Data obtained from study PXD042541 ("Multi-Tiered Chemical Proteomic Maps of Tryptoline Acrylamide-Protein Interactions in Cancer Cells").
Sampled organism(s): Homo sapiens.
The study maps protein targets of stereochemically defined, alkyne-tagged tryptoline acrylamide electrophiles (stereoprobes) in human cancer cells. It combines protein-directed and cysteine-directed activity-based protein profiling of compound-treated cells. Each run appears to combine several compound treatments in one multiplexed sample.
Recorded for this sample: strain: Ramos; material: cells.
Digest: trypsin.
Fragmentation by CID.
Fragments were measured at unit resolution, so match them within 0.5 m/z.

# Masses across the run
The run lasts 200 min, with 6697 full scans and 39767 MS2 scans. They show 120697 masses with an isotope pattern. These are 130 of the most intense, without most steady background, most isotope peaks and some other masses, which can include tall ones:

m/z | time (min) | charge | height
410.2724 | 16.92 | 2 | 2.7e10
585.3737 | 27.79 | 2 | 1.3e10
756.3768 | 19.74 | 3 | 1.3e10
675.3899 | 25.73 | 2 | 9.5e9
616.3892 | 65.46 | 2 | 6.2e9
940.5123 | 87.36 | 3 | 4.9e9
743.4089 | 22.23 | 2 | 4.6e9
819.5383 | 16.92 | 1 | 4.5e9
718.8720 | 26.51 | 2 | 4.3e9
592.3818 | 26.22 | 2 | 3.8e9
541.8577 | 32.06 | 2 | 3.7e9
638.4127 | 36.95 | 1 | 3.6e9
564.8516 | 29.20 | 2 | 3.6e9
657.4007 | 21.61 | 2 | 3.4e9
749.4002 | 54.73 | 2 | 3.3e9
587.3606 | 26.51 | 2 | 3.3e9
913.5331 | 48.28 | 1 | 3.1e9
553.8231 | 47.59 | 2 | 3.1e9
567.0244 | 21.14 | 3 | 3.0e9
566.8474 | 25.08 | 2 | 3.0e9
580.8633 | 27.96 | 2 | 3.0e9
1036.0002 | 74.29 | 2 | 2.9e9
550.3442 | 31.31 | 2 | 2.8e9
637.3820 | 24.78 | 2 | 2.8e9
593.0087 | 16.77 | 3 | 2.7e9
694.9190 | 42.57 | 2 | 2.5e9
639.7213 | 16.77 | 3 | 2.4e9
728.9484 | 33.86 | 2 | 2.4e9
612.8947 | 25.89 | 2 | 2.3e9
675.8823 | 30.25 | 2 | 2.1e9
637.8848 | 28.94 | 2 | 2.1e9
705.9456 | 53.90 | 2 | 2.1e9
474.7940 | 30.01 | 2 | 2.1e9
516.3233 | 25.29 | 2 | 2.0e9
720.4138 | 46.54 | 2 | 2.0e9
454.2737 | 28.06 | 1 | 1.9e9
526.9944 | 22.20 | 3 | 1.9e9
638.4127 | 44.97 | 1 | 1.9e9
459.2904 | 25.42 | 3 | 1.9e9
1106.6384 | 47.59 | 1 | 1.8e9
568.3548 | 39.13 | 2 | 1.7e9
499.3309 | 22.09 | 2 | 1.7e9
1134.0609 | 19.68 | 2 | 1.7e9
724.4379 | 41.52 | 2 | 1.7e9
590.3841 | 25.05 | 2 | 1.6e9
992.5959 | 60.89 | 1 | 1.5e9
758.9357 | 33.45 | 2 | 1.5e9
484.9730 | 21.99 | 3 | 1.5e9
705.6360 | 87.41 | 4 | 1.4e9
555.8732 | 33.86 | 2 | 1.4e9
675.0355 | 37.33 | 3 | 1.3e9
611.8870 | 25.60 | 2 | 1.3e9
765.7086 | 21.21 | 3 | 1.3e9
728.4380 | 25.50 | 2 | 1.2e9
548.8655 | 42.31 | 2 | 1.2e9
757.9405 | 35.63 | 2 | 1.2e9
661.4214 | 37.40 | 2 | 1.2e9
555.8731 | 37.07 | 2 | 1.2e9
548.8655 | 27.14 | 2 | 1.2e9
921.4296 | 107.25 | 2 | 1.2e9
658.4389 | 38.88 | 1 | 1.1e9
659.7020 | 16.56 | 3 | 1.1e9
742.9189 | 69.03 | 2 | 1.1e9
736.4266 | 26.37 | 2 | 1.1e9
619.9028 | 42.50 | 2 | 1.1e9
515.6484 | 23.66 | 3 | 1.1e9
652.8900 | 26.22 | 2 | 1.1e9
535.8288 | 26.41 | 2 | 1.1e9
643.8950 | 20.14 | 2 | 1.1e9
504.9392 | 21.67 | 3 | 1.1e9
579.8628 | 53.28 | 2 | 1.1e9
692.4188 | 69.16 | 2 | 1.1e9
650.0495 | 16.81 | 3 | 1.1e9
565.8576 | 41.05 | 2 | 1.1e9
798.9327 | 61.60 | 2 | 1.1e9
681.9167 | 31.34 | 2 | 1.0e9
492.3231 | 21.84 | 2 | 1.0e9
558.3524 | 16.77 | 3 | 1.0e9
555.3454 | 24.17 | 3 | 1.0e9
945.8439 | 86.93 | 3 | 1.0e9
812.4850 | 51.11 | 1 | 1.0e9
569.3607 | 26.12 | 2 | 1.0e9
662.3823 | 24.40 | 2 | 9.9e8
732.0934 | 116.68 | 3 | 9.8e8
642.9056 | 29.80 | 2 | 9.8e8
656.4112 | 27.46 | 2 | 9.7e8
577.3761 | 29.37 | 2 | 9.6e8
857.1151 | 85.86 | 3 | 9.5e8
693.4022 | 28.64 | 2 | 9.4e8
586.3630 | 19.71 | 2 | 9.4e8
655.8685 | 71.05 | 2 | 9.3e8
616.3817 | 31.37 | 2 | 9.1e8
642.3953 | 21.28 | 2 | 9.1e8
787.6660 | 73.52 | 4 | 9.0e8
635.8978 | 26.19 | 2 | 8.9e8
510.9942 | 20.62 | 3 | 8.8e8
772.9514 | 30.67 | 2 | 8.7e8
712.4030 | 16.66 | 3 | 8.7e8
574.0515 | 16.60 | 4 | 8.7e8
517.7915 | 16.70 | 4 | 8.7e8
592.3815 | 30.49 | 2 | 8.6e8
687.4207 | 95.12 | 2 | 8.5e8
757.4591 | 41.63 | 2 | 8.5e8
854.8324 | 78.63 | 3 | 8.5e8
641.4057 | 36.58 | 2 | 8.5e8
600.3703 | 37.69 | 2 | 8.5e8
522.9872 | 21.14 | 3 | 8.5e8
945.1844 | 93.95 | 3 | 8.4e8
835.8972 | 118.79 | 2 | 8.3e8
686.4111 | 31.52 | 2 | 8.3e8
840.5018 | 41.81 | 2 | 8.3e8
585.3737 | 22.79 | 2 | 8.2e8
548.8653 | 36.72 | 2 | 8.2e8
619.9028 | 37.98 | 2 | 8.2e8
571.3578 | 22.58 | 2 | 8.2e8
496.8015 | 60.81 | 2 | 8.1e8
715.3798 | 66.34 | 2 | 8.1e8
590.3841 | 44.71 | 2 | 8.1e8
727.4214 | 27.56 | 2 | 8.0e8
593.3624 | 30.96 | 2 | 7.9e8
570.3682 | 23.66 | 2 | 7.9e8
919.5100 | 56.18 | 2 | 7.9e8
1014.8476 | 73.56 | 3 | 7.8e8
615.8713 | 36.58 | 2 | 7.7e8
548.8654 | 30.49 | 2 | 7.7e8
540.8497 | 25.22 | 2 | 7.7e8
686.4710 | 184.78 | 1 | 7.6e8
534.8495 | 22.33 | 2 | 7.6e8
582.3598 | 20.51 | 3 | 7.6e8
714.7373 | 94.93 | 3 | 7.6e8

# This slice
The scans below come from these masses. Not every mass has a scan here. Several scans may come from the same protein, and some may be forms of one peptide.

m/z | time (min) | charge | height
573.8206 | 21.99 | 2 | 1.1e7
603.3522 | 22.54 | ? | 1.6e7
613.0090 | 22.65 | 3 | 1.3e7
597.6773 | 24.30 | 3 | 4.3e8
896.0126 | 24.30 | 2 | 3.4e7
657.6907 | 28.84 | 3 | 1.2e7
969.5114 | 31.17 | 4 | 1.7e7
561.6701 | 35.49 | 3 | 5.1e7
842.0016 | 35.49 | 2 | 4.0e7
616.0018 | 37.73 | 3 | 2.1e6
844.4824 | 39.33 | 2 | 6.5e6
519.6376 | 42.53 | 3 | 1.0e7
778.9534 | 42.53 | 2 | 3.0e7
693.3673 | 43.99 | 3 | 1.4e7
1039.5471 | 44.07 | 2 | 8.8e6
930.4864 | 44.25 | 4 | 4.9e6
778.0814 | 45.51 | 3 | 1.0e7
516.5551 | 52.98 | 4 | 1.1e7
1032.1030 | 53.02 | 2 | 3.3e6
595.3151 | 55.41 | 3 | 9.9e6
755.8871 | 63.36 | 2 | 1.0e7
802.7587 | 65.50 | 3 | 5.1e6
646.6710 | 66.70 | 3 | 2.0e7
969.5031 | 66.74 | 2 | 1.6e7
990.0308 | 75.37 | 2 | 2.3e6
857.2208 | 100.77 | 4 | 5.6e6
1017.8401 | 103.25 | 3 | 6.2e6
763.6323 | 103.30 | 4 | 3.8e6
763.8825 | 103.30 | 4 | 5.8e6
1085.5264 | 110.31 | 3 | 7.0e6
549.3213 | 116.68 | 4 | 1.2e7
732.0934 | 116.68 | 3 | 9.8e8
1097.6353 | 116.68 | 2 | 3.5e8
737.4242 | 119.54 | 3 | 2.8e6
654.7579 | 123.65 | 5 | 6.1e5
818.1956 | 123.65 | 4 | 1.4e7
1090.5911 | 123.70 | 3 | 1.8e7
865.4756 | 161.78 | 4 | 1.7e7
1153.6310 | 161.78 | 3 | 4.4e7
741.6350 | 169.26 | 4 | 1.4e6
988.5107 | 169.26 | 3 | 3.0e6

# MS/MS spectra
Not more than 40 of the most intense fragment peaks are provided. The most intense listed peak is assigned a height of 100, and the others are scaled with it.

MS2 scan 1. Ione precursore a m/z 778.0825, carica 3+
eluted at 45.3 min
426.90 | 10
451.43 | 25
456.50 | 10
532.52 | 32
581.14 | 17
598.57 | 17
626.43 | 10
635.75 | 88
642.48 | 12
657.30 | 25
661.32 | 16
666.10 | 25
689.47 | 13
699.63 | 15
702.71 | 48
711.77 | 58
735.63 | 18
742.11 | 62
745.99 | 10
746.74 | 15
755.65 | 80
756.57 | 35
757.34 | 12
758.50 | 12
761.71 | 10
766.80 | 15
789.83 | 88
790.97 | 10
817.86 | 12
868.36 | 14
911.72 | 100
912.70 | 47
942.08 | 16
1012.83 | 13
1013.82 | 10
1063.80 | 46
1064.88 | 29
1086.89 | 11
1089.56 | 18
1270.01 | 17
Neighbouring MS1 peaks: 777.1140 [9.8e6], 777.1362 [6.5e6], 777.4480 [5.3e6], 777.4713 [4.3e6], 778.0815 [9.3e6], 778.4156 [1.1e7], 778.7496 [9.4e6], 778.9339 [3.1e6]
What it could be:
1. (+304.21)-HAELPPNPC(+57.02)TPDTFK(+304.21): 99%
From: Cell division cycle-associated protein 2 (CDCA2, Q69YH5)
Fragment ions: b5++ 426.90 | y1 451.43 | y5++ 456.50 | b7++ 532.52 | b8++ 581.14 | y2 598.57 | y8++ 635.75 | b3 642.48 | b9++ 661.32 | y3 699.63 | b10-H2O++ 702.71 | b10++ 711.77 | b4 755.65 | b4 isotope 756.57 | y11++ 789.83 | b12++ 817.86 | b13++ 868.36 | y5 911.72 | y5 isotope 912.70 | y6 1012.83 | y6 isotope 1013.82 | b7 1063.80 | b7 isotope 1064.88

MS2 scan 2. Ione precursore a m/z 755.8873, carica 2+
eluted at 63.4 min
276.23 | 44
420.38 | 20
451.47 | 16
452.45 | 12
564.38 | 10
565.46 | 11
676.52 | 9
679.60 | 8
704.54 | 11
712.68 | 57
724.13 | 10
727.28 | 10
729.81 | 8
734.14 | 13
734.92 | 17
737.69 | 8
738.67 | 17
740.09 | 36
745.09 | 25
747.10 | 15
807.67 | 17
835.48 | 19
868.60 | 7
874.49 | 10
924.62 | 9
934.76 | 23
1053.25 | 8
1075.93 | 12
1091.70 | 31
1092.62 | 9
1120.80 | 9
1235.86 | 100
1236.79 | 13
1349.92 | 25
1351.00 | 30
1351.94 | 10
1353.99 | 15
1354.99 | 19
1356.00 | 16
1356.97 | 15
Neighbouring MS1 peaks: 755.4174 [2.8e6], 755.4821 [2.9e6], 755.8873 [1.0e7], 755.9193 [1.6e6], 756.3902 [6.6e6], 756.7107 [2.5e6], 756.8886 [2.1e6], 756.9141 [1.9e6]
What it could be:
1. (+304.21)-DGNIMVWDTR: 99%
From: Denticleless protein homolog (DTL, Q9NZJ0)
Fragment ions: y2 276.23 | b1 420.38 | y5 676.52 | b4 704.54 | p-H2O++ 747.10 | y6 807.67 | b5 835.48 | b6 934.76 | y9 1091.70 | y9 isotope 1092.62 | b7 1120.80 | b8 1235.86 | b8 isotope 1236.79

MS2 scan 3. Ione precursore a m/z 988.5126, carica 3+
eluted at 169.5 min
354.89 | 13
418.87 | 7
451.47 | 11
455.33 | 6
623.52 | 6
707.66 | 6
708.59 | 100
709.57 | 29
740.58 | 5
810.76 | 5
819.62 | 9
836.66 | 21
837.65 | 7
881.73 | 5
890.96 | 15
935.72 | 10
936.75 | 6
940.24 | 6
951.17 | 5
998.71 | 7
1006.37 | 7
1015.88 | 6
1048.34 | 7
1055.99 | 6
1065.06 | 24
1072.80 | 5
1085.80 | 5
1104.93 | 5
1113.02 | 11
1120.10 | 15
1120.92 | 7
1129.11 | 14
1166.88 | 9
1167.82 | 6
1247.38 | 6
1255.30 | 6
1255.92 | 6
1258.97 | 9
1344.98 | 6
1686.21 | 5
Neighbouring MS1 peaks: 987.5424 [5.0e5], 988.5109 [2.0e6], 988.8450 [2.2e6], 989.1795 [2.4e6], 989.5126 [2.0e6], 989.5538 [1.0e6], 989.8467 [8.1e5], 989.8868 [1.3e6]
What it could be:
1. NQLVSVVEESVC(+57.02)NLLNTEVQPC(+57.02)K(+304.21): 99%
From: Cell division cycle-associated protein 2 (CDCA2, Q69YH5)
Fragment ions: y3++ 354.89 | y4++ 418.87 | y1 451.47 | b4 455.33 | b6-H2O 623.52 | y3 708.59 | y3 isotope 709.57 | b7 740.58 | y11++ 810.76 | y4-NH3 819.62 | y4 836.66 | y4 isotope 837.65 | y12-H2O++ 881.73 | y12++ 890.96 | y5 935.72 | y5 isotope 936.75 | y13++ 940.24 | b9 998.71 | b18-H2O++ 1006.37 | y15++ 1048.34 | b10 1085.80 | y16++ 1113.02 | y19++ 1255.30 | b12 1344.98

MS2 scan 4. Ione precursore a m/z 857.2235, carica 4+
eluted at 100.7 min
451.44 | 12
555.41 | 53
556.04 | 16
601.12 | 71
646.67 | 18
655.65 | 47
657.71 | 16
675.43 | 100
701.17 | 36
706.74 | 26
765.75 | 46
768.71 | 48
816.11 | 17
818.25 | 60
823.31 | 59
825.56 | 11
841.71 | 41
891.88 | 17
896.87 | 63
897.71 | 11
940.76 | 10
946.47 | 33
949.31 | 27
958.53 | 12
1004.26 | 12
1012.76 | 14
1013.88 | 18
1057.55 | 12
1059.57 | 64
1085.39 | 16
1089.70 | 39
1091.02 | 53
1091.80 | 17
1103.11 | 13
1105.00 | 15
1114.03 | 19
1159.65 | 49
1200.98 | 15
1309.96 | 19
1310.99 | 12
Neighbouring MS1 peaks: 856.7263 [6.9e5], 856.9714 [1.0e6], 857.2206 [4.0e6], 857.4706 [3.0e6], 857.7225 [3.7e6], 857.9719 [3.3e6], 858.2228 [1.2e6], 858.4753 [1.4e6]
What it could be:
1. (+304.21)-RVTFGEDLSPEVFDESLPANTPLRK(+304.21): 90%
From: Cell division cycle-associated protein 2 (CDCA2, Q69YH5)
Fragment ions: y1 451.44 | b7++ 555.41 | y8++ 601.12 | b9++ 655.65 | y9++ 657.71 | y10++ 701.17 | y16+++ 706.74 | y11++ 765.75 | b11++ 768.71 | b12++ 818.25 | y12++ 823.31 | b13++ 891.88 | y13++ 896.87 | y14++ 946.47 | b14++ 949.31 | b15++ 1013.88 | y16++ 1059.57 | b17++ 1114.03 | y8 1200.98 | y21++ 1309.96

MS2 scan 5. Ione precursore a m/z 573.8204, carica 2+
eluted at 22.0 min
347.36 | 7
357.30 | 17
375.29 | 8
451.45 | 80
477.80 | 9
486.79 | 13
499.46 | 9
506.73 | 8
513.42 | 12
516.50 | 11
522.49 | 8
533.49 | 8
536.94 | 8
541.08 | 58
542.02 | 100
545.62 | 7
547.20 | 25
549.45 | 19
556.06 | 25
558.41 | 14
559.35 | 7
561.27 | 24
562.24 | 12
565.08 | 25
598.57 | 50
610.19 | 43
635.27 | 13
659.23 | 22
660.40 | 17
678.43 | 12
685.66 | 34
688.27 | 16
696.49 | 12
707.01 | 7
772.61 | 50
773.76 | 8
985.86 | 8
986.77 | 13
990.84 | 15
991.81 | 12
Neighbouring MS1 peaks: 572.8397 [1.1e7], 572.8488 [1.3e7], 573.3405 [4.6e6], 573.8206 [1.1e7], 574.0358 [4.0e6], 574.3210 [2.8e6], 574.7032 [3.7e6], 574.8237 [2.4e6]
What it could be:
1. SSSISSFK(+304.21): 99%
From: Plastin-2 (LCP1, P13796)
Fragment ions: a4 347.36 | b4-H2O 357.30 | b4 375.29 | y1 451.45 | b6 549.45 | p-H2O++ 565.08 | y2 598.57 | b7-H2O 678.43 | y3 685.66 | b7 696.49 | y4 772.61 | y4 isotope 773.76

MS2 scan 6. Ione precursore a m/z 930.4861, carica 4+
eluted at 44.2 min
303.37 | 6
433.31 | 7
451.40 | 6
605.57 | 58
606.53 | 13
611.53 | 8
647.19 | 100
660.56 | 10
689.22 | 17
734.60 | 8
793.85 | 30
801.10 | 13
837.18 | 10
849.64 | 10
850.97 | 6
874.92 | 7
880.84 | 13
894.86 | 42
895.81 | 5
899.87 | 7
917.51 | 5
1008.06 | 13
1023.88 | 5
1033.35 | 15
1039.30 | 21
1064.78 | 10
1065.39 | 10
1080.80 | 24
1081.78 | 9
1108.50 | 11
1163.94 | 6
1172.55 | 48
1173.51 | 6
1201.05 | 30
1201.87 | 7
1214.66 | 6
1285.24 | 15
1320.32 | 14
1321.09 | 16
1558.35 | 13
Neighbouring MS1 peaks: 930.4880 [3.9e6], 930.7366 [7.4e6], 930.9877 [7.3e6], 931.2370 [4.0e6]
What it could be:
1. (+304.21)-QK(+304.21)PQMAPPVSDPENSQGPAAGSSDEPGK(+304.21): 99%
From: Cell division cycle-associated protein 2 (CDCA2, Q69YH5)
Fragment ions: y3++ 303.37 | y1 451.40 | y3 605.57 | y3 isotope 606.53 | b5++ 611.53 | b6++ 647.19 | y11++ 660.56 | y12++ 689.22 | y4 734.60 | b9++ 793.85 | b10++ 837.18 | y5 849.64 | b11++ 894.86 | b14++ 1064.78 | y8 1080.80 | y8 isotope 1081.78 | b16++ 1172.55 | b17++ 1201.05 | b20++ 1320.32

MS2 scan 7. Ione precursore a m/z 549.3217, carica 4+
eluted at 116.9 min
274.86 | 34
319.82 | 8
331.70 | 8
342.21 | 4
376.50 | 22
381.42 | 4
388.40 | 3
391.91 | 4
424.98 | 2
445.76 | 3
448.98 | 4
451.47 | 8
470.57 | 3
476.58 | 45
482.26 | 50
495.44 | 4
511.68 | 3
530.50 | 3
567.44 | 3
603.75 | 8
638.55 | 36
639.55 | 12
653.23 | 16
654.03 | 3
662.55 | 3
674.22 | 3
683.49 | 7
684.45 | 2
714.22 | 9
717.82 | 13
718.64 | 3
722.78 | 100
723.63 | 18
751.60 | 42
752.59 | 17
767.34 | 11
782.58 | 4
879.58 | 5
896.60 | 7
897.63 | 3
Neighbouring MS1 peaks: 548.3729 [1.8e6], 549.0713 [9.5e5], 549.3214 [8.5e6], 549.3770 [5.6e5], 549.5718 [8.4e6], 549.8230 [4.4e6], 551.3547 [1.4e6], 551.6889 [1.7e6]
What it could be:
1. (+304.21)-VYALPEDLVEVNPK(+304.21): 99%
From: Plastin-2 (LCP1, P13796)
Fragment ions: y2++ 274.86 | b3++ 319.82 | a1 or b4++ 376.50 | y4++ 381.42 | y1 451.47 | y6++ 495.44 | y2-H2O 530.50 | b2 567.44 | b3 638.55 | b3 isotope 639.55 | b9++ 653.23 | y3 662.55 | y9++ 674.22 | b10++ 717.82 | y10++ 722.78 | b4 751.60 | b4 isotope 752.59 | b11++ 767.34

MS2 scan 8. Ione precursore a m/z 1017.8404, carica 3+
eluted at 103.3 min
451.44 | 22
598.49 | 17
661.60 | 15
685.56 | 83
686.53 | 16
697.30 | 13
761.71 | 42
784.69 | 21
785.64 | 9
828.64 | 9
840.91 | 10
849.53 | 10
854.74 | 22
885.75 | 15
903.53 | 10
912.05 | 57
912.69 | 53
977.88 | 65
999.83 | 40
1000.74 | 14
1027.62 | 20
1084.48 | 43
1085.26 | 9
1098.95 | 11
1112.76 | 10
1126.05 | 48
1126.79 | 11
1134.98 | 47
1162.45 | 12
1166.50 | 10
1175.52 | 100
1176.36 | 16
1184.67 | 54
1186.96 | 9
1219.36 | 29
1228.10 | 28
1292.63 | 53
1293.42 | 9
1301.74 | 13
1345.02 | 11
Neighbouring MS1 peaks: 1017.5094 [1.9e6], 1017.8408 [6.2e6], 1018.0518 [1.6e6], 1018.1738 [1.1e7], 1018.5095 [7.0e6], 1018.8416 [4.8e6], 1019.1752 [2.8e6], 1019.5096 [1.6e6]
What it could be:
1. (+304.21)-GSEHLNSYEAEWDMVNTVSFK(+304.21): 99%
From: TBC1 domain family member 15 (TBC1D15, Q8TC07)
Fragment ions: y1 451.44 | y2 598.49 | b9++ 661.60 | y3 685.56 | y3 isotope 686.53 | b10++ 697.30 | b11++ 761.71 | y4 784.69 | y4 isotope 785.64 | b5 828.64 | b12++ 854.74 | y5 885.75 | b13++ 912.05 | b14++ 977.88 | y6 999.83 | y6 isotope 1000.74 | b16++ 1084.48 | y7 1098.95 | y16++ 1112.76 | b17++ 1134.98 | y9 1345.02

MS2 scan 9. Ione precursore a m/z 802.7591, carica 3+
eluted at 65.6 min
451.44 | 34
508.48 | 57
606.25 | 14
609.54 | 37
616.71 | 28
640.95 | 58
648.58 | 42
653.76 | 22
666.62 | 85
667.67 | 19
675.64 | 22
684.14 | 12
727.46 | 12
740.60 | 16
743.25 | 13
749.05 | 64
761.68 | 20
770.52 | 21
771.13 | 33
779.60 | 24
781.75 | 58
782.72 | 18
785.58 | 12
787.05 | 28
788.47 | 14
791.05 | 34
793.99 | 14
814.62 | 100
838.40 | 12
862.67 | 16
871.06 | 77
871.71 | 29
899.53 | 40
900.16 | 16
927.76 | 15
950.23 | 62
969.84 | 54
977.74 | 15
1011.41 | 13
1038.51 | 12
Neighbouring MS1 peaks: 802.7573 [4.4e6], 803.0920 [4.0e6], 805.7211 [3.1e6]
What it could be:
1. (+304.21)-ESAM(+15.99)NNAGNASFILGTGK(+304.21): 90%
From: Cell division cycle-associated protein 2 (CDCA2, Q69YH5)
Fragment ions: y1 451.44 | y2 508.48 | y3 609.54 | b10++ 640.95 | y4 666.62 | y4 isotope 667.67 | b11-H2O++ 675.64 | b12-H2O++ 749.05 | y5 779.60 | b13++ 814.62 | b14++ 871.06 | b15++ 899.53 | b16++ 950.23 | b7 1038.51

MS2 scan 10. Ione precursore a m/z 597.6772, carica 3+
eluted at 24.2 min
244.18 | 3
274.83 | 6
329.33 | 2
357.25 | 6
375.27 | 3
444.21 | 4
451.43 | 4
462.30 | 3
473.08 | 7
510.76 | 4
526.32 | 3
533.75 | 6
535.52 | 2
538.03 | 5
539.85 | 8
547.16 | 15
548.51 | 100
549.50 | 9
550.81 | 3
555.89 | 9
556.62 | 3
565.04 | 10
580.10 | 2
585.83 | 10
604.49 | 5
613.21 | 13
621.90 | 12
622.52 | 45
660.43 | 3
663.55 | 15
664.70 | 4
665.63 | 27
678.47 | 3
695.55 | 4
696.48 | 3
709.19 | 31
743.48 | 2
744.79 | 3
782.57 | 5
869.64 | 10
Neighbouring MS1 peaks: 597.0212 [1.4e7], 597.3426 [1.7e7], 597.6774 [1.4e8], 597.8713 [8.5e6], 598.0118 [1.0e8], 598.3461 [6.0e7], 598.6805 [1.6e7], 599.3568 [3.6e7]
What it could be:
1. SSSISSFK(+304.21)DPK(+304.21): 99%
From: Plastin-2 (LCP1, P13796)
Fragment ions: b3-H2O 244.18 | b4-H2O 357.25 | b4 375.27 | y1 451.43 | b5 462.30 | y2 548.51 | b8-H2O++ 555.89 | b8++ 565.04 | y5++ 621.90 | y3 663.55 | y3 isotope 664.70 | y6++ 665.63 | b7-H2O 678.47 | y7++ 709.19

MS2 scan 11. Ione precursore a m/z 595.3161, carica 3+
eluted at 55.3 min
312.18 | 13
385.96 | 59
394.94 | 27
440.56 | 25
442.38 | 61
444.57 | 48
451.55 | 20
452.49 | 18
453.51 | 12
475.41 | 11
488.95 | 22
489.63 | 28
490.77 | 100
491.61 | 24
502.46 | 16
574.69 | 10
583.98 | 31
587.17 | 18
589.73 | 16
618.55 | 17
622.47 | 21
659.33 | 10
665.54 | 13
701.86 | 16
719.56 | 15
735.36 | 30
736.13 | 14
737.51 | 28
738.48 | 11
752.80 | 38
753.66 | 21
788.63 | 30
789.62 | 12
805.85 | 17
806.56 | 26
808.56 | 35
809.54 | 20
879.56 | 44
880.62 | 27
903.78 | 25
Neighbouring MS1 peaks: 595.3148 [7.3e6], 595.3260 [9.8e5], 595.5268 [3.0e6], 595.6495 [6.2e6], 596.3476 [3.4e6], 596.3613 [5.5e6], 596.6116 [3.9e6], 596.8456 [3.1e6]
What it could be:
1. (+304.21)-ALETSVAADFYHR: 99%
From: Phosphatidylinositol 4,5-bisphosphate 3-kinase catalytic subunit gamma isoform (PIK3CG, P48736)
Fragment ions: y7++ 440.56 | b6-H2O++ 444.57 | y3 475.41 | b7++ 488.95 | y10++ 583.98 | p-H2O+++ 589.73 | b3 618.55 | y4 622.47 | b4 719.56 | y5 737.51 | y5 isotope 738.48 | b5-H2O 788.63 | b5-H2O isotope 789.62 | b12++ 805.85 | b5 806.56 | y6 808.56 | y6 isotope 809.54 | y7 879.56 | y7 isotope 880.62

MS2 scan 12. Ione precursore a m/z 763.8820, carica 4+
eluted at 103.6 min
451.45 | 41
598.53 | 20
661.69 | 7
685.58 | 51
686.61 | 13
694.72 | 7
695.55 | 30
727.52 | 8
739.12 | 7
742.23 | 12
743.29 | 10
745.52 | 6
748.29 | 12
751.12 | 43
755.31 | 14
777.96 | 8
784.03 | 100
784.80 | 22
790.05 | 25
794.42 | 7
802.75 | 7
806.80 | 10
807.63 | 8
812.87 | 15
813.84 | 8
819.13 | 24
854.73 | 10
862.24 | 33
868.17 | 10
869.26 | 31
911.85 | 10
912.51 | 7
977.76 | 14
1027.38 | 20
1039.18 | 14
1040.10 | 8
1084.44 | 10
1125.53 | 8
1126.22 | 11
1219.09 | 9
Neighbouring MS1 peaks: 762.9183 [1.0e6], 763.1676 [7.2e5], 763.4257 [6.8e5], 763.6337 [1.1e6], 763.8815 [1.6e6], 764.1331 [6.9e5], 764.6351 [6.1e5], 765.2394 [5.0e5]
What it could be:
1. (+304.21)-GSEHLNSYEAEWDMVNTVSFK(+304.21) at M+1: 80%
2. (+304.21)-GSEHLN(+0.98)SYEAEWDMVNTVSFK(+304.21): 20%
The 1 Da shift has two readings: isotope or deamidation.
From: TBC1 domain family member 15 (TBC1D15, Q8TC07)
Fragment ions (first sequence): y1 451.45 | y2 598.53 | b9++ 661.69 | y3 685.58 | y3 isotope 686.61 | b12++ 854.73 | b13++ 911.85 | b14++ 977.76 | b15++ 1027.38 | b16++ 1084.44 | b17-H2O++ 1125.53

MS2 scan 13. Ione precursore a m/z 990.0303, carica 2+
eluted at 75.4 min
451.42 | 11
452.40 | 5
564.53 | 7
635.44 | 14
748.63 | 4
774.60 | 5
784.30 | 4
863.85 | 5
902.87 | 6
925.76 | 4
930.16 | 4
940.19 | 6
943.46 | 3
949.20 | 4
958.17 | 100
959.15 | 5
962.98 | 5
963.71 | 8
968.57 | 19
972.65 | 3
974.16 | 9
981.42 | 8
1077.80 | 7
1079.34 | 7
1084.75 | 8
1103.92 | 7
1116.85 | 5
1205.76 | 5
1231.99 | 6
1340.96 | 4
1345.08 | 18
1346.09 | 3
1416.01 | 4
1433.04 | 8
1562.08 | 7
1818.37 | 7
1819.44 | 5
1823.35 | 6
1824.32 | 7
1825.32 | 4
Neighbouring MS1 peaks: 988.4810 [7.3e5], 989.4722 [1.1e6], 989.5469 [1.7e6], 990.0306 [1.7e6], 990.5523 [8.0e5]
What it could be:
1. (+304.21)-LENLQNSQLPESFR: 99%
From: Phosphatidylinositol 4,5-bisphosphate 3-kinase catalytic subunit gamma isoform (PIK3CG, P48736)
Fragment ions: y5 635.44 | y6 748.63 | b5 902.87 | y8 963.71 | p-H2O++ 981.42 | y9 1077.80 | b7 1103.92 | y10 1205.76 | b8 1231.99 | b9 1345.08 | b9 isotope 1346.09 | y12-NH3 1416.01 | y12 1433.04 | y13 1562.08

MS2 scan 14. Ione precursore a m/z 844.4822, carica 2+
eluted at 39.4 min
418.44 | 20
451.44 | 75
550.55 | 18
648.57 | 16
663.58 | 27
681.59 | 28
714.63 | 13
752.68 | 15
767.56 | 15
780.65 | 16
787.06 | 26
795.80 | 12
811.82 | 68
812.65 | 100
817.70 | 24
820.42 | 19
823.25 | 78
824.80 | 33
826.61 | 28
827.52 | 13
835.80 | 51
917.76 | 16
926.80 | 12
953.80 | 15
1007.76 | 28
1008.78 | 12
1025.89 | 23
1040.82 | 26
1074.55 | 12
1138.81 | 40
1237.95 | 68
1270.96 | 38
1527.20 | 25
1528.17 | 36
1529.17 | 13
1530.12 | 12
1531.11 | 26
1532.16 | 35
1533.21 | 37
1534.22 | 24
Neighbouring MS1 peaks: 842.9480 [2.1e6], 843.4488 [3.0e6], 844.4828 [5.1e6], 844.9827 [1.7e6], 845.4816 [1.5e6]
What it could be:
1. (+304.21)-LTESNSAMVK(+304.21): 99%
From: Nuclear receptor corepressor 2 (NCOR2, Q9Y618)
Fragment ions: b1 418.44 | y1 451.44 | y2 550.55 | b3 648.57 | y3-H2O 663.58 | y3 681.59 | y4 752.68 | p-H2O++ 835.80 | y6 953.80 | b7 1007.76 | b7 isotope 1008.78 | y7 1040.82 | b8 1138.81 | b9 1237.95 | y9 1270.96

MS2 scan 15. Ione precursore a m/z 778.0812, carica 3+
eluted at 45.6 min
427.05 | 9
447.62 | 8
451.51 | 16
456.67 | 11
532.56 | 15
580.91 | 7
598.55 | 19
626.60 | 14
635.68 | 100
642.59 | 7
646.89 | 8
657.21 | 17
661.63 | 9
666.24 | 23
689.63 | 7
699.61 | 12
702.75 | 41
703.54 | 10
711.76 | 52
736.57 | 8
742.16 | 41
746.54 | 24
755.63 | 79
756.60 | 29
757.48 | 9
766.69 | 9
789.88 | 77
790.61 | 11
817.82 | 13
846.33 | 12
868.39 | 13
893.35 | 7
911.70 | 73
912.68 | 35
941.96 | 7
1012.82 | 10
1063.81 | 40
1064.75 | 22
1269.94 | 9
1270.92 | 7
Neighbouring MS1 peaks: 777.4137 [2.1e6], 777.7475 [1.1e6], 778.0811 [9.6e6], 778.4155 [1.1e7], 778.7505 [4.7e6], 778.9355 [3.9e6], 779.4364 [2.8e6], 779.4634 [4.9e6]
The same precursor as scan 1 and at about the same time. Recurring here: scan 1's y1, y2, y3, y5, y5++, y6, y8++ and y11++.
What it could be:
1. (+304.21)-HAELPPNPC(+57.02)TPDTFK(+304.21): 99%
From: Cell division cycle-associated protein 2 (CDCA2, Q69YH5)
Fragment ions: b5++ 427.05 | y1 451.51 | y5++ 456.67 | b7++ 532.56 | b8++ 580.91 | y2 598.55 | y8-H2O++ 626.60 | y8++ 635.68 | b3 642.59 | y3 699.61 | b10-H2O++ 702.75 | b10++ 711.76 | b4 755.63 | b4 isotope 756.60 | y11++ 789.88 | b12++ 817.82 | y12++ 846.33 | b13++ 868.39 | y5 911.70 | y5 isotope 912.68 | b14++ 941.96 | y6 1012.82 | b7 1063.81 | b7 isotope 1064.75 | y8 1269.94 | y8 isotope 1270.92

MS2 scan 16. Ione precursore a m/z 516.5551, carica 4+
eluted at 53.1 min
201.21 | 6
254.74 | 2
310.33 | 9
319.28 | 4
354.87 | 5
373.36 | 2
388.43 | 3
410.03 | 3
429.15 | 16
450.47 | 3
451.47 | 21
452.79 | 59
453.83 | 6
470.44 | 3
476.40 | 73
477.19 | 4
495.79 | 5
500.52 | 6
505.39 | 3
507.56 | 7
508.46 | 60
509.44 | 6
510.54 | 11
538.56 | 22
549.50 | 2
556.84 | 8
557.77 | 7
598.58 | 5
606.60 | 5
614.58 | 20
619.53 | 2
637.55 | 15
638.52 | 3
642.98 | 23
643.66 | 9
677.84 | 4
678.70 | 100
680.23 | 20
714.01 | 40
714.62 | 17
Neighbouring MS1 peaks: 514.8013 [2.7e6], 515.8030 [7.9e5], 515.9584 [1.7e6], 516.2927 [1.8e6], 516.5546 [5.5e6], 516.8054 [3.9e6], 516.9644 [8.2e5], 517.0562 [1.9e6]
What it could be:
1. (+304.21)-K(+304.21)DDFLGAAEGK(+304.21): 99%
From: Cell division cycle-associated protein 2 (CDCA2, Q69YH5)
Fragment ions: y1 451.47 | y2 508.46 | y2 isotope 509.44 | y9++ 606.60 | b5++ 614.58 | y3-H2O 619.53 | y3 637.55 | y3 isotope 638.52 | b6++ 642.98 | b7++ 678.70 | b8++ 714.01

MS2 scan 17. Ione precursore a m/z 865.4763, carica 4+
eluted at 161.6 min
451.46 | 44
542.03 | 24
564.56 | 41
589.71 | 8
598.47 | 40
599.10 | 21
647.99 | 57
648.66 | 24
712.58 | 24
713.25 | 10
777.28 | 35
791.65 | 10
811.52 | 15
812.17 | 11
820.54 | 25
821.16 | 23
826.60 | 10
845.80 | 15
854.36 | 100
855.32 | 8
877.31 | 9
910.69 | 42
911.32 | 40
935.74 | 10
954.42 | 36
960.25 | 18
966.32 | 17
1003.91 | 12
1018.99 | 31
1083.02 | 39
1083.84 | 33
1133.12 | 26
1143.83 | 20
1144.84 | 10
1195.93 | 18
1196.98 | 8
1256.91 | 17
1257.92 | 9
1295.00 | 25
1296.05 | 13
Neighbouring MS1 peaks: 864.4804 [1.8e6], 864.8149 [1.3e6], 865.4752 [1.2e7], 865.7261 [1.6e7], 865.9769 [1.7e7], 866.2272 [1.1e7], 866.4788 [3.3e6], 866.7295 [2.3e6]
What it could be:
1. (+304.21)-LGSTQSGFLVEESLPLSELTETSNALK(+304.21): 90%
From: Cell division cycle-associated protein 2 (CDCA2, Q69YH5)
Fragment ions: y1 451.46 | y2 564.56 | b12++ 777.28 | b5 791.65 | b13++ 820.54 | y13++ 854.36 | b14++ 877.31 | y14++ 910.69 | b7 935.74 | y15++ 954.42 | y16++ 1018.99 | b8 or y17++ 1083.02 | b9 1195.93 | b9 isotope 1196.98 | b10 1295.00 | b10 isotope 1296.05

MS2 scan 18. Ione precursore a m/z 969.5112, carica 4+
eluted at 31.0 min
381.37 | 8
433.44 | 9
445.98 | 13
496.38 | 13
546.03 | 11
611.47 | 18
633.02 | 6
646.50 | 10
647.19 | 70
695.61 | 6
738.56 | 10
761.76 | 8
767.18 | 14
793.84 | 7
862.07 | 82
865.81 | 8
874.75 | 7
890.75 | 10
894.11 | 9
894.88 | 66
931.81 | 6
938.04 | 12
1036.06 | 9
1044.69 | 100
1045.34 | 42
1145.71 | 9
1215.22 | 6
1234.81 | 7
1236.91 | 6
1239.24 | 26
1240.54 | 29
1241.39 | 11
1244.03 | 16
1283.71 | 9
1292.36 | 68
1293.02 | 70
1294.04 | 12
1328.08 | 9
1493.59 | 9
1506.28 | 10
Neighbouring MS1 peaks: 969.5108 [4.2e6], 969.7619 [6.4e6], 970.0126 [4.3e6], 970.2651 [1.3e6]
Against scan 6, this peptide measures about 156.10 Da heavier. Shared peaks include scan 6's b5++, b6++, b9++ and b11++. Moved by the same mass, divided by the ion's charge: scan 6's y3 to 761.76 (y4 here), y3++ to 381.37 (y4++ here), y4 to 890.75 (y5 here), y8 to 1236.91 (y9 here), y11++ to 738.56 (y12++ here).
What it could be:
1. (+304.21)-QK(+304.21)PQMAPPVSDPENSQGPAAGSSDEPGK(+304.21)R: 99%
From: Cell division cycle-associated protein 2 (CDCA2, Q69YH5)
Fragment ions: y4++ 381.37 | b1 433.44 | y5++ 445.98 | b4++ 546.03 | b5++ 611.47 | y3-H2O 646.50 | b6++ 647.19 | b7++ 695.61 | y12++ 738.56 | y4 761.76 | y13++ 767.18 | b9++ 793.84 | y23+++ 862.07 | b2 865.81 | y15++ 874.75 | y5 890.75 | b11++ 894.88 | y16++ 931.81 | y18++ 1044.69 | y20++ 1145.71 | y9 1236.91 | b18-H2O++ 1240.54 | y22++ 1244.03 | y23++ 1292.36 | b6 1293.02 | b6 isotope 1294.04 | y24++ 1328.08 | b24++ 1493.59

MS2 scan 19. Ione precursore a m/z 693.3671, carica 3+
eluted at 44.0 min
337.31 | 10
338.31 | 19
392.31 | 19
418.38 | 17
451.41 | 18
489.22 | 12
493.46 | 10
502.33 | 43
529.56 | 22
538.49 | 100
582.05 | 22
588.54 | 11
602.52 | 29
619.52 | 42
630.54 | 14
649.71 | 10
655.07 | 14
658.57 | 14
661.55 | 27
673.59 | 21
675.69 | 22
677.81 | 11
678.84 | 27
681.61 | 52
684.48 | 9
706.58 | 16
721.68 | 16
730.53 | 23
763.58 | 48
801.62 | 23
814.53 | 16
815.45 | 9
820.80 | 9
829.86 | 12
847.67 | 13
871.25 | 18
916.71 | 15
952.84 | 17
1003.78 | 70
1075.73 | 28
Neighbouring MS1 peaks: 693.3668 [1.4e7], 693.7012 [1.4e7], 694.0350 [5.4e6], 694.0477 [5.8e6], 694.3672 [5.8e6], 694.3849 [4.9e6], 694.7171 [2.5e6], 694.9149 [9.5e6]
What it could be:
1. (+304.21)-SPLAQDSPSQGSPALYR: 99%
From: Cell division cycle-associated protein 2 (CDCA2, Q69YH5)
Fragment ions: y2 338.31 | b1 392.31 | y3 451.41 | b7++ 502.33 | y10-H2O++ 529.56 | y10++ 538.49 | y11++ 582.05 | b3 602.52 | y5 619.52 | b10-H2O++ 649.71 | b10++ 658.57 | b4 673.59 | y6 706.58 | b12-H2O++ 721.68 | y7 763.58 | b5 801.62 | b14++ 814.53 | b15++ 871.25 | b6 916.71 | b16++ 952.84 | b7 1003.78 | y10 1075.73

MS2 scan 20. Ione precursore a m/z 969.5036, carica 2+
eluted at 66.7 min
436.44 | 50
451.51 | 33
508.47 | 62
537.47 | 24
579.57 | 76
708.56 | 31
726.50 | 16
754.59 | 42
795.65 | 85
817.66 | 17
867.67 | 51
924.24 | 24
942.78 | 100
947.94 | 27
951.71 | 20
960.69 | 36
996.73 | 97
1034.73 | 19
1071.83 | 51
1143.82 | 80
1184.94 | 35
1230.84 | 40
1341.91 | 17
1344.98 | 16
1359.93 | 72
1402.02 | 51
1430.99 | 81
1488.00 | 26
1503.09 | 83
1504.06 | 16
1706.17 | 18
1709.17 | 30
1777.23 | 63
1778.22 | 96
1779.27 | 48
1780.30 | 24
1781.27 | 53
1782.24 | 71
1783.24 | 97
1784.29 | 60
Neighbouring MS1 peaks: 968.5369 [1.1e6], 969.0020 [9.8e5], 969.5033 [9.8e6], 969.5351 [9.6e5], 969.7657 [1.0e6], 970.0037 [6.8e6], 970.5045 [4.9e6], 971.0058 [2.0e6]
What it could be:
1. (+304.21)-MTGC(+57.02)LEFSEAGK(+304.21): 99%
From: Cell division cycle-associated protein 2 (CDCA2, Q69YH5)
Fragment ions: b1 436.44 | y1 451.51 | y2 508.47 | b2 537.47 | y3 579.57 | y4 708.56 | a4 726.50 | b4 754.59 | y5 795.65 | b5 867.67 | y6 942.78 | p-H2O++ 960.69 | b6 996.73 | y7 1071.83 | b7 1143.82 | y8 1184.94 | b8 1230.84 | b9-H2O 1341.91 | y9 1344.98 | b9 1359.93 | y10 1402.02 | b10 1430.99 | b11 1488.00 | y11 1503.09 | y11 isotope 1504.06

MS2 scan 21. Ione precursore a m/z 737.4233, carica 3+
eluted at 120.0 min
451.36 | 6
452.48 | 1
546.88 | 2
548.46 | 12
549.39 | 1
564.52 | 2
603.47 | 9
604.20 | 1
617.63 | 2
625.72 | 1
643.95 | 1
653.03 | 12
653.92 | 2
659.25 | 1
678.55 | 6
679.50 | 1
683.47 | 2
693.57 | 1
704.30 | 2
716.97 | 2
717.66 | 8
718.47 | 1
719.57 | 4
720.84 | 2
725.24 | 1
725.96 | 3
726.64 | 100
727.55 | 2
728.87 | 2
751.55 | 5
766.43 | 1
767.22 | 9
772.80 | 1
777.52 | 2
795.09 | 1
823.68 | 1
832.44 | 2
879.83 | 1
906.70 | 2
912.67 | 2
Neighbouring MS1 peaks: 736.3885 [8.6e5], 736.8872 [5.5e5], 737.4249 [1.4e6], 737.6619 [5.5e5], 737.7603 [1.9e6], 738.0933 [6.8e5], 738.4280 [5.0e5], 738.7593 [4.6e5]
What it could be:
1. (+304.21)-VYALPEDLVEVNP(+15.99)K(+304.21): 40%
From: Plastin-2 (LCP1, P13796), if the peptide is right
Fragment ions: y1 451.36 | y1 isotope 452.48 | y2 564.52 | b8++ 603.47 | b9++ 653.03 | y3 678.55 | y3 isotope 679.50 | b10++ 717.66 | b4 751.55 | b11++ 767.22

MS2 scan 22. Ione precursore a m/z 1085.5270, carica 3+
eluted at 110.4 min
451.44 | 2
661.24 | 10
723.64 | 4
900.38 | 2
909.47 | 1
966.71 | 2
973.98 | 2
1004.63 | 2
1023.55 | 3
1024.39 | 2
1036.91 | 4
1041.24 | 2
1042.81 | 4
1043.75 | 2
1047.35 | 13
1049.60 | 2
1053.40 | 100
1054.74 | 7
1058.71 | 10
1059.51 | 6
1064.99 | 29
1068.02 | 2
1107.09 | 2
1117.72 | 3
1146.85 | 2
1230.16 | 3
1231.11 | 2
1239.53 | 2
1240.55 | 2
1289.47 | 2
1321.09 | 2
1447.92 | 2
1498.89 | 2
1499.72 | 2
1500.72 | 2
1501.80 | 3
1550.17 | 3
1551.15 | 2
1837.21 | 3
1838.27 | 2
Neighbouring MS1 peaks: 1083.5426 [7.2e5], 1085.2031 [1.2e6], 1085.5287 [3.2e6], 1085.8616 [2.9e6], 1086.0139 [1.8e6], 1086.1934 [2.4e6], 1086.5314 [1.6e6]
What it could be:
1. (+304.21)-TIC(+57.02)TFDS(+79.97)SGFESMSPIK(+304.21)ETVSSR: 45%
2. (+304.21)-TIC(+57.02)TFDSSGFESMS(+79.97)PIK(+304.21)ETVSSR: 20%
3. (+304.21)-TIC(+57.02)TFDSS(+79.97)GFESMSPIK(+304.21)ETVSSR: 10%
4. (+304.21)-TIC(+57.02)TFDSSGFES(+79.97)MSPIK(+304.21)ETVSSR: 5%
Positional isomers that this scan does not fully resolve.
From: Cell division cycle-associated protein 2 (CDCA2, Q69YH5), if the peptide is right
Fragment ions (first sequence): y16++ 1023.55 | y17++ 1107.09 | y20-H3PO4++ 1239.53 | b10 1500.72

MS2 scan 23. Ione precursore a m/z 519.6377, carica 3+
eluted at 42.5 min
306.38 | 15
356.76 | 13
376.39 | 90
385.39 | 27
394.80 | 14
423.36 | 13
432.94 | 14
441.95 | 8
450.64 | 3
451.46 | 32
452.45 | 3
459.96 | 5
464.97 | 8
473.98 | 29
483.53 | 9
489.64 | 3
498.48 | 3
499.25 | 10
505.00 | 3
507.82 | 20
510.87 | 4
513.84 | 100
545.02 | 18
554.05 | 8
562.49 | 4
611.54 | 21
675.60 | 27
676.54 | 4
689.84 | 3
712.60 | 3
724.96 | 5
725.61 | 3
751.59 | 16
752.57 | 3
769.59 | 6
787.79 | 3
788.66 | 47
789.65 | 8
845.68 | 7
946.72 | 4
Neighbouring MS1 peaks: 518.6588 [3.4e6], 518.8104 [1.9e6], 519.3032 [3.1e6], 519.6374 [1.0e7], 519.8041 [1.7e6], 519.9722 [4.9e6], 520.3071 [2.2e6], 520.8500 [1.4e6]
What it could be:
1. (+304.21)-AGELIGTC(+57.02)K(+304.21): 99%
From: Denticleless protein homolog (DTL, Q9NZJ0)
Fragment ions: y2++ 306.38 | y3++ 356.76 | b1 376.39 | y4++ 385.39 | b5++ 394.80 | b6++ 423.36 | y5-H2O++ 432.94 | y5++ 441.95 | y1 451.46 | y1 isotope 452.45 | b7-H2O++ 464.97 | b7++ 473.98 | y6++ 498.48 | p-H2O+++ 513.84 | b8-H2O++ 545.02 | b3 562.49 | y2 611.54 | b4 675.60 | b4 isotope 676.54 | y3 712.60 | y4-H2O 751.59 | y4 769.59 | b5 788.66 | b5 isotope 789.65 | b6 845.68 | b7 946.72

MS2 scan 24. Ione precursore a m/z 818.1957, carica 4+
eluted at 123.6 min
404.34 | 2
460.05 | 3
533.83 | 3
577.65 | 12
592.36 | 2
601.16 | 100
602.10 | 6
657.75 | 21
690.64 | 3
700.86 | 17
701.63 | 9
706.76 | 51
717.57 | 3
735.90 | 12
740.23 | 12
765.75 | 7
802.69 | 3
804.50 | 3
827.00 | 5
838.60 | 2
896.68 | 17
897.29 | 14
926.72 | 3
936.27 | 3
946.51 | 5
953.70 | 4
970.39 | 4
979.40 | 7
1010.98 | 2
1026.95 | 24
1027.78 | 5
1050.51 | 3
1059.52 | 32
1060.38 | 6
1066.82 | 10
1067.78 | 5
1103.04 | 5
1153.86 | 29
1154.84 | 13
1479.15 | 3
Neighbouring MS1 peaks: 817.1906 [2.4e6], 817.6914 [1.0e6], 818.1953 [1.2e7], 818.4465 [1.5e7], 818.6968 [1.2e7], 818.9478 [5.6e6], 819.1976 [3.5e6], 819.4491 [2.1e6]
Against scan 4, the neutral mass is about 156.11 Da lighter. The peaks in common include that scan's y8++, y9++, y11++, y13++, y16++ and y16+++. Moved by the same mass, divided by the ion's charge: scan 4's b9++ to 577.65 (b8++ here), b12++ to 740.23 (b11++ here).
What it could be:
1. (+304.21)-VTFGEDLSPEVFDESLPANTPLRK(+304.21): 99%
From: Cell division cycle-associated protein 2 (CDCA2, Q69YH5)
Fragment ions: b1 404.34 | y5++ 460.05 | b8++ 577.65 | y8++ 601.16 | y9++ 657.75 | y16+++ 706.76 | y17+++ 735.90 | b11++ 740.23 | y11++ 765.75 | b12-H2O++ 804.50 | b5 838.60 | y13++ 896.68 | b6 953.70 | b16-H2O++ or b16-NH3++ 1026.95 | y16++ 1059.52 | b7 1066.82 | b7 isotope 1067.78 | b8 1153.86 | b8 isotope 1154.84

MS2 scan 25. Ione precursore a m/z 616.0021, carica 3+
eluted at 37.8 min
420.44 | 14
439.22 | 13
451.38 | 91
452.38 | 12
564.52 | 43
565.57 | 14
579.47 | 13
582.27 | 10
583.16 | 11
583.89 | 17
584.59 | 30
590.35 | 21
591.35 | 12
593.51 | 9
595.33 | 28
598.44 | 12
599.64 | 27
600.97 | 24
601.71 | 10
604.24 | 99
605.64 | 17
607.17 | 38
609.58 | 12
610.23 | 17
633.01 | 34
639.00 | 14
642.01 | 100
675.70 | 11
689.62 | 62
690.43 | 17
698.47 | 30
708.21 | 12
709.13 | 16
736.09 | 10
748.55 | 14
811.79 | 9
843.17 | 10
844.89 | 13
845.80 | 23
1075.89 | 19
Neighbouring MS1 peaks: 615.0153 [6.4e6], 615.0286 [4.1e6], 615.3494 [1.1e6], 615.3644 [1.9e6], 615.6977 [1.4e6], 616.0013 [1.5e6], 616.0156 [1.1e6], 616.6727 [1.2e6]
What it could be:
1. (+304.21)-IATC(+57.02)SDDNTLK(+304.21): 65%
From: Denticleless protein homolog (DTL, Q9NZJ0), if the peptide is right
Fragment ions: y1 451.38 | y1 isotope 452.38 | y2 564.52 | y2 isotope 565.57 | b3 590.35 | p-H2O+++ 610.23 | b9-H2O++ 633.01 | b9++ 642.01 | b10-H2O++ 689.62 | b10++ 698.47

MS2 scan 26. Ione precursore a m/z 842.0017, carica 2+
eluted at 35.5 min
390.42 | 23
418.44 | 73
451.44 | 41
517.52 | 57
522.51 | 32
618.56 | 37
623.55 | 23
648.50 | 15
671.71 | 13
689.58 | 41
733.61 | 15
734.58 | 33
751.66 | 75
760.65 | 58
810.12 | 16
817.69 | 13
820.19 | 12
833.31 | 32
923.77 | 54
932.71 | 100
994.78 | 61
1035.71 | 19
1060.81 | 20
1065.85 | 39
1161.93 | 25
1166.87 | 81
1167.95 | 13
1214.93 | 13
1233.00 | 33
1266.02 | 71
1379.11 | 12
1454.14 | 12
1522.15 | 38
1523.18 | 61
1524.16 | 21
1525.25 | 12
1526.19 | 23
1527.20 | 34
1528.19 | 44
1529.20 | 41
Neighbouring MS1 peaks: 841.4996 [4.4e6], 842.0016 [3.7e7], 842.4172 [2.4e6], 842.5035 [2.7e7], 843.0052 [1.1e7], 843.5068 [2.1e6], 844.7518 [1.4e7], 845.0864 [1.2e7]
What it could be:
1. (+304.21)-LVTAAGDQTAK(+304.21): 99%
From: Denticleless protein homolog (DTL, Q9NZJ0)
Fragment ions: a1 390.42 | b1 418.44 | y1 451.44 | b2 517.52 | y2 522.51 | b3 618.56 | y3 623.55 | b4-H2O 671.71 | b4 689.58 | y4-H2O 733.61 | y4-NH3 734.58 | y4 751.66 | b5 760.65 | b6 817.69 | p-H2O++ 833.31 | y6 923.77 | b7 932.71 | y7 994.78 | b8 1060.81 | y8 1065.85 | b9 1161.93 | y9 1166.87 | y9 isotope 1167.95 | b10-H2O 1214.93 | y10 1266.02

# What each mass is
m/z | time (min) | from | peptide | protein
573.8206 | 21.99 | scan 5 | SSSISSFK(+304.21) | LCP1
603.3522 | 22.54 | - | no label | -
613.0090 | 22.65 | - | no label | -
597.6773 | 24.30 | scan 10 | SSSISSFK(+304.21)DPK(+304.21) | LCP1
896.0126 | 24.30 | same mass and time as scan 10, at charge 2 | SSSISSFK(+304.21)DPK(+304.21) | LCP1
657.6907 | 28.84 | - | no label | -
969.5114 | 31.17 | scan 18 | (+304.21)-QK(+304.21)PQMAPPVSDPENSQGPAAGSSDEPGK(+304.21)R | CDCA2
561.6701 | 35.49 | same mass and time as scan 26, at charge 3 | (+304.21)-LVTAAGDQTAK(+304.21) | DTL
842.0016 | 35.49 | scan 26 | (+304.21)-LVTAAGDQTAK(+304.21) | DTL
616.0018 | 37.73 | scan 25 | (+304.21)-IATC(+57.02)SDDNTLK(+304.21) (uncertain) | DTL, if the peptide is right
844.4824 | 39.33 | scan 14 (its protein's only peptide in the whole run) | (+304.21)-LTESNSAMVK(+304.21) | NCOR2 (rests on one peptide)
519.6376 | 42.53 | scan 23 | (+304.21)-AGELIGTC(+57.02)K(+304.21) | DTL
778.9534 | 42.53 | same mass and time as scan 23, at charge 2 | (+304.21)-AGELIGTC(+57.02)K(+304.21) | DTL
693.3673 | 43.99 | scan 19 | (+304.21)-SPLAQDSPSQGSPALYR | CDCA2
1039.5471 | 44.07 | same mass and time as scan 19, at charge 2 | (+304.21)-SPLAQDSPSQGSPALYR | CDCA2
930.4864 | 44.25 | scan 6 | (+304.21)-QK(+304.21)PQMAPPVSDPENSQGPAAGSSDEPGK(+304.21) | CDCA2
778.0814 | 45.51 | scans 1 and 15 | (+304.21)-HAELPPNPC(+57.02)TPDTFK(+304.21) | CDCA2
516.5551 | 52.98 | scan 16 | (+304.21)-K(+304.21)DDFLGAAEGK(+304.21) | CDCA2
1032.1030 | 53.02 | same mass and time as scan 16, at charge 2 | (+304.21)-K(+304.21)DDFLGAAEGK(+304.21) | CDCA2
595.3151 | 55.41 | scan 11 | (+304.21)-ALETSVAADFYHR | PIK3CG
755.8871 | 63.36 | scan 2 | (+304.21)-DGNIMVWDTR | DTL
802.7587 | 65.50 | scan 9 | (+304.21)-ESAM(+15.99)NNAGNASFILGTGK(+304.21) | CDCA2
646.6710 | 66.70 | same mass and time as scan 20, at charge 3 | (+304.21)-MTGC(+57.02)LEFSEAGK(+304.21) | CDCA2
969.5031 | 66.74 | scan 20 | (+304.21)-MTGC(+57.02)LEFSEAGK(+304.21) | CDCA2
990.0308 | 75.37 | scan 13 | (+304.21)-LENLQNSQLPESFR | PIK3CG
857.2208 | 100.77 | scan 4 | (+304.21)-RVTFGEDLSPEVFDESLPANTPLRK(+304.21) | CDCA2
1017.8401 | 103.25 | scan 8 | (+304.21)-GSEHLNSYEAEWDMVNTVSFK(+304.21) | TBC1D15
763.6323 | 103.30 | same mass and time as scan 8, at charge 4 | (+304.21)-GSEHLNSYEAEWDMVNTVSFK(+304.21) | TBC1D15
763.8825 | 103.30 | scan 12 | (+304.21)-GSEHLNSYEAEWDMVNTVSFK(+304.21) at M+1 (uncertain) | TBC1D15
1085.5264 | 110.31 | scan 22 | (+304.21)-TIC(+57.02)TFDS(+79.97)SGFESMSPIK(+304.21)ETVSSR (only a guess) | CDCA2, if the peptide is right
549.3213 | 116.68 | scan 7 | (+304.21)-VYALPEDLVEVNPK(+304.21) | LCP1
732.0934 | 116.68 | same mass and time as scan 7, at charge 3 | (+304.21)-VYALPEDLVEVNPK(+304.21) | LCP1
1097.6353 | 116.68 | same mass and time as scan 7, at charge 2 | (+304.21)-VYALPEDLVEVNPK(+304.21) | LCP1
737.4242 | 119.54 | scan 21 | (+304.21)-VYALPEDLVEVNP(+15.99)K(+304.21) (only a guess) | LCP1, if the peptide is right
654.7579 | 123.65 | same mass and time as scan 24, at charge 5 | (+304.21)-VTFGEDLSPEVFDESLPANTPLRK(+304.21) | CDCA2
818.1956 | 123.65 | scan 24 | (+304.21)-VTFGEDLSPEVFDESLPANTPLRK(+304.21) | CDCA2
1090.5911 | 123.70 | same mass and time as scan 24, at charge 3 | (+304.21)-VTFGEDLSPEVFDESLPANTPLRK(+304.21) | CDCA2
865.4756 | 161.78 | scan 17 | (+304.21)-LGSTQSGFLVEESLPLSELTETSNALK(+304.21) | CDCA2
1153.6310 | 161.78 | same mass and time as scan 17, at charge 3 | (+304.21)-LGSTQSGFLVEESLPLSELTETSNALK(+304.21) | CDCA2
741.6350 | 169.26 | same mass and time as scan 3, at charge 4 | NQLVSVVEESVC(+57.02)NLLNTEVQPC(+57.02)K(+304.21) | CDCA2
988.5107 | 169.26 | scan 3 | NQLVSVVEESVC(+57.02)NLLNTEVQPC(+57.02)K(+304.21) | CDCA2

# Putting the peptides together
- Scans 1, 3, 4, 6, 9, 15, 16, 17, 18, 19, 20 and 24: 11 peptides of Cell division cycle-associated protein 2 (CDCA2, Q69YH5). These scans cover residues 14-31, 38-52, 120-136, 161-172, 250-276, 392-416, 511-533, 766-776 and 946-974 of its 1023 residues. Scan 22 may belong here too.
- Scans 2, 23 and 26: 3 peptides of Denticleless protein homolog (DTL, Q9NZJ0). These scans cover residues 113-123, 129-137 and 162-171 of its 730 residues. Scan 25 may belong here too.
- Scans 5, 7 and 10: 3 peptides of Plastin-2 (LCP1, P13796). These scans cover residues 535-545 and 597-610 of its 627 residues. Scan 21 may belong here too.
- Scans 11 and 13: 2 peptides of Phosphatidylinositol 4,5-bisphosphate 3-kinase catalytic subunit gamma isoform (PIK3CG, P48736). These scans cover residues 78-90 and 771-784 of its 1102 residues.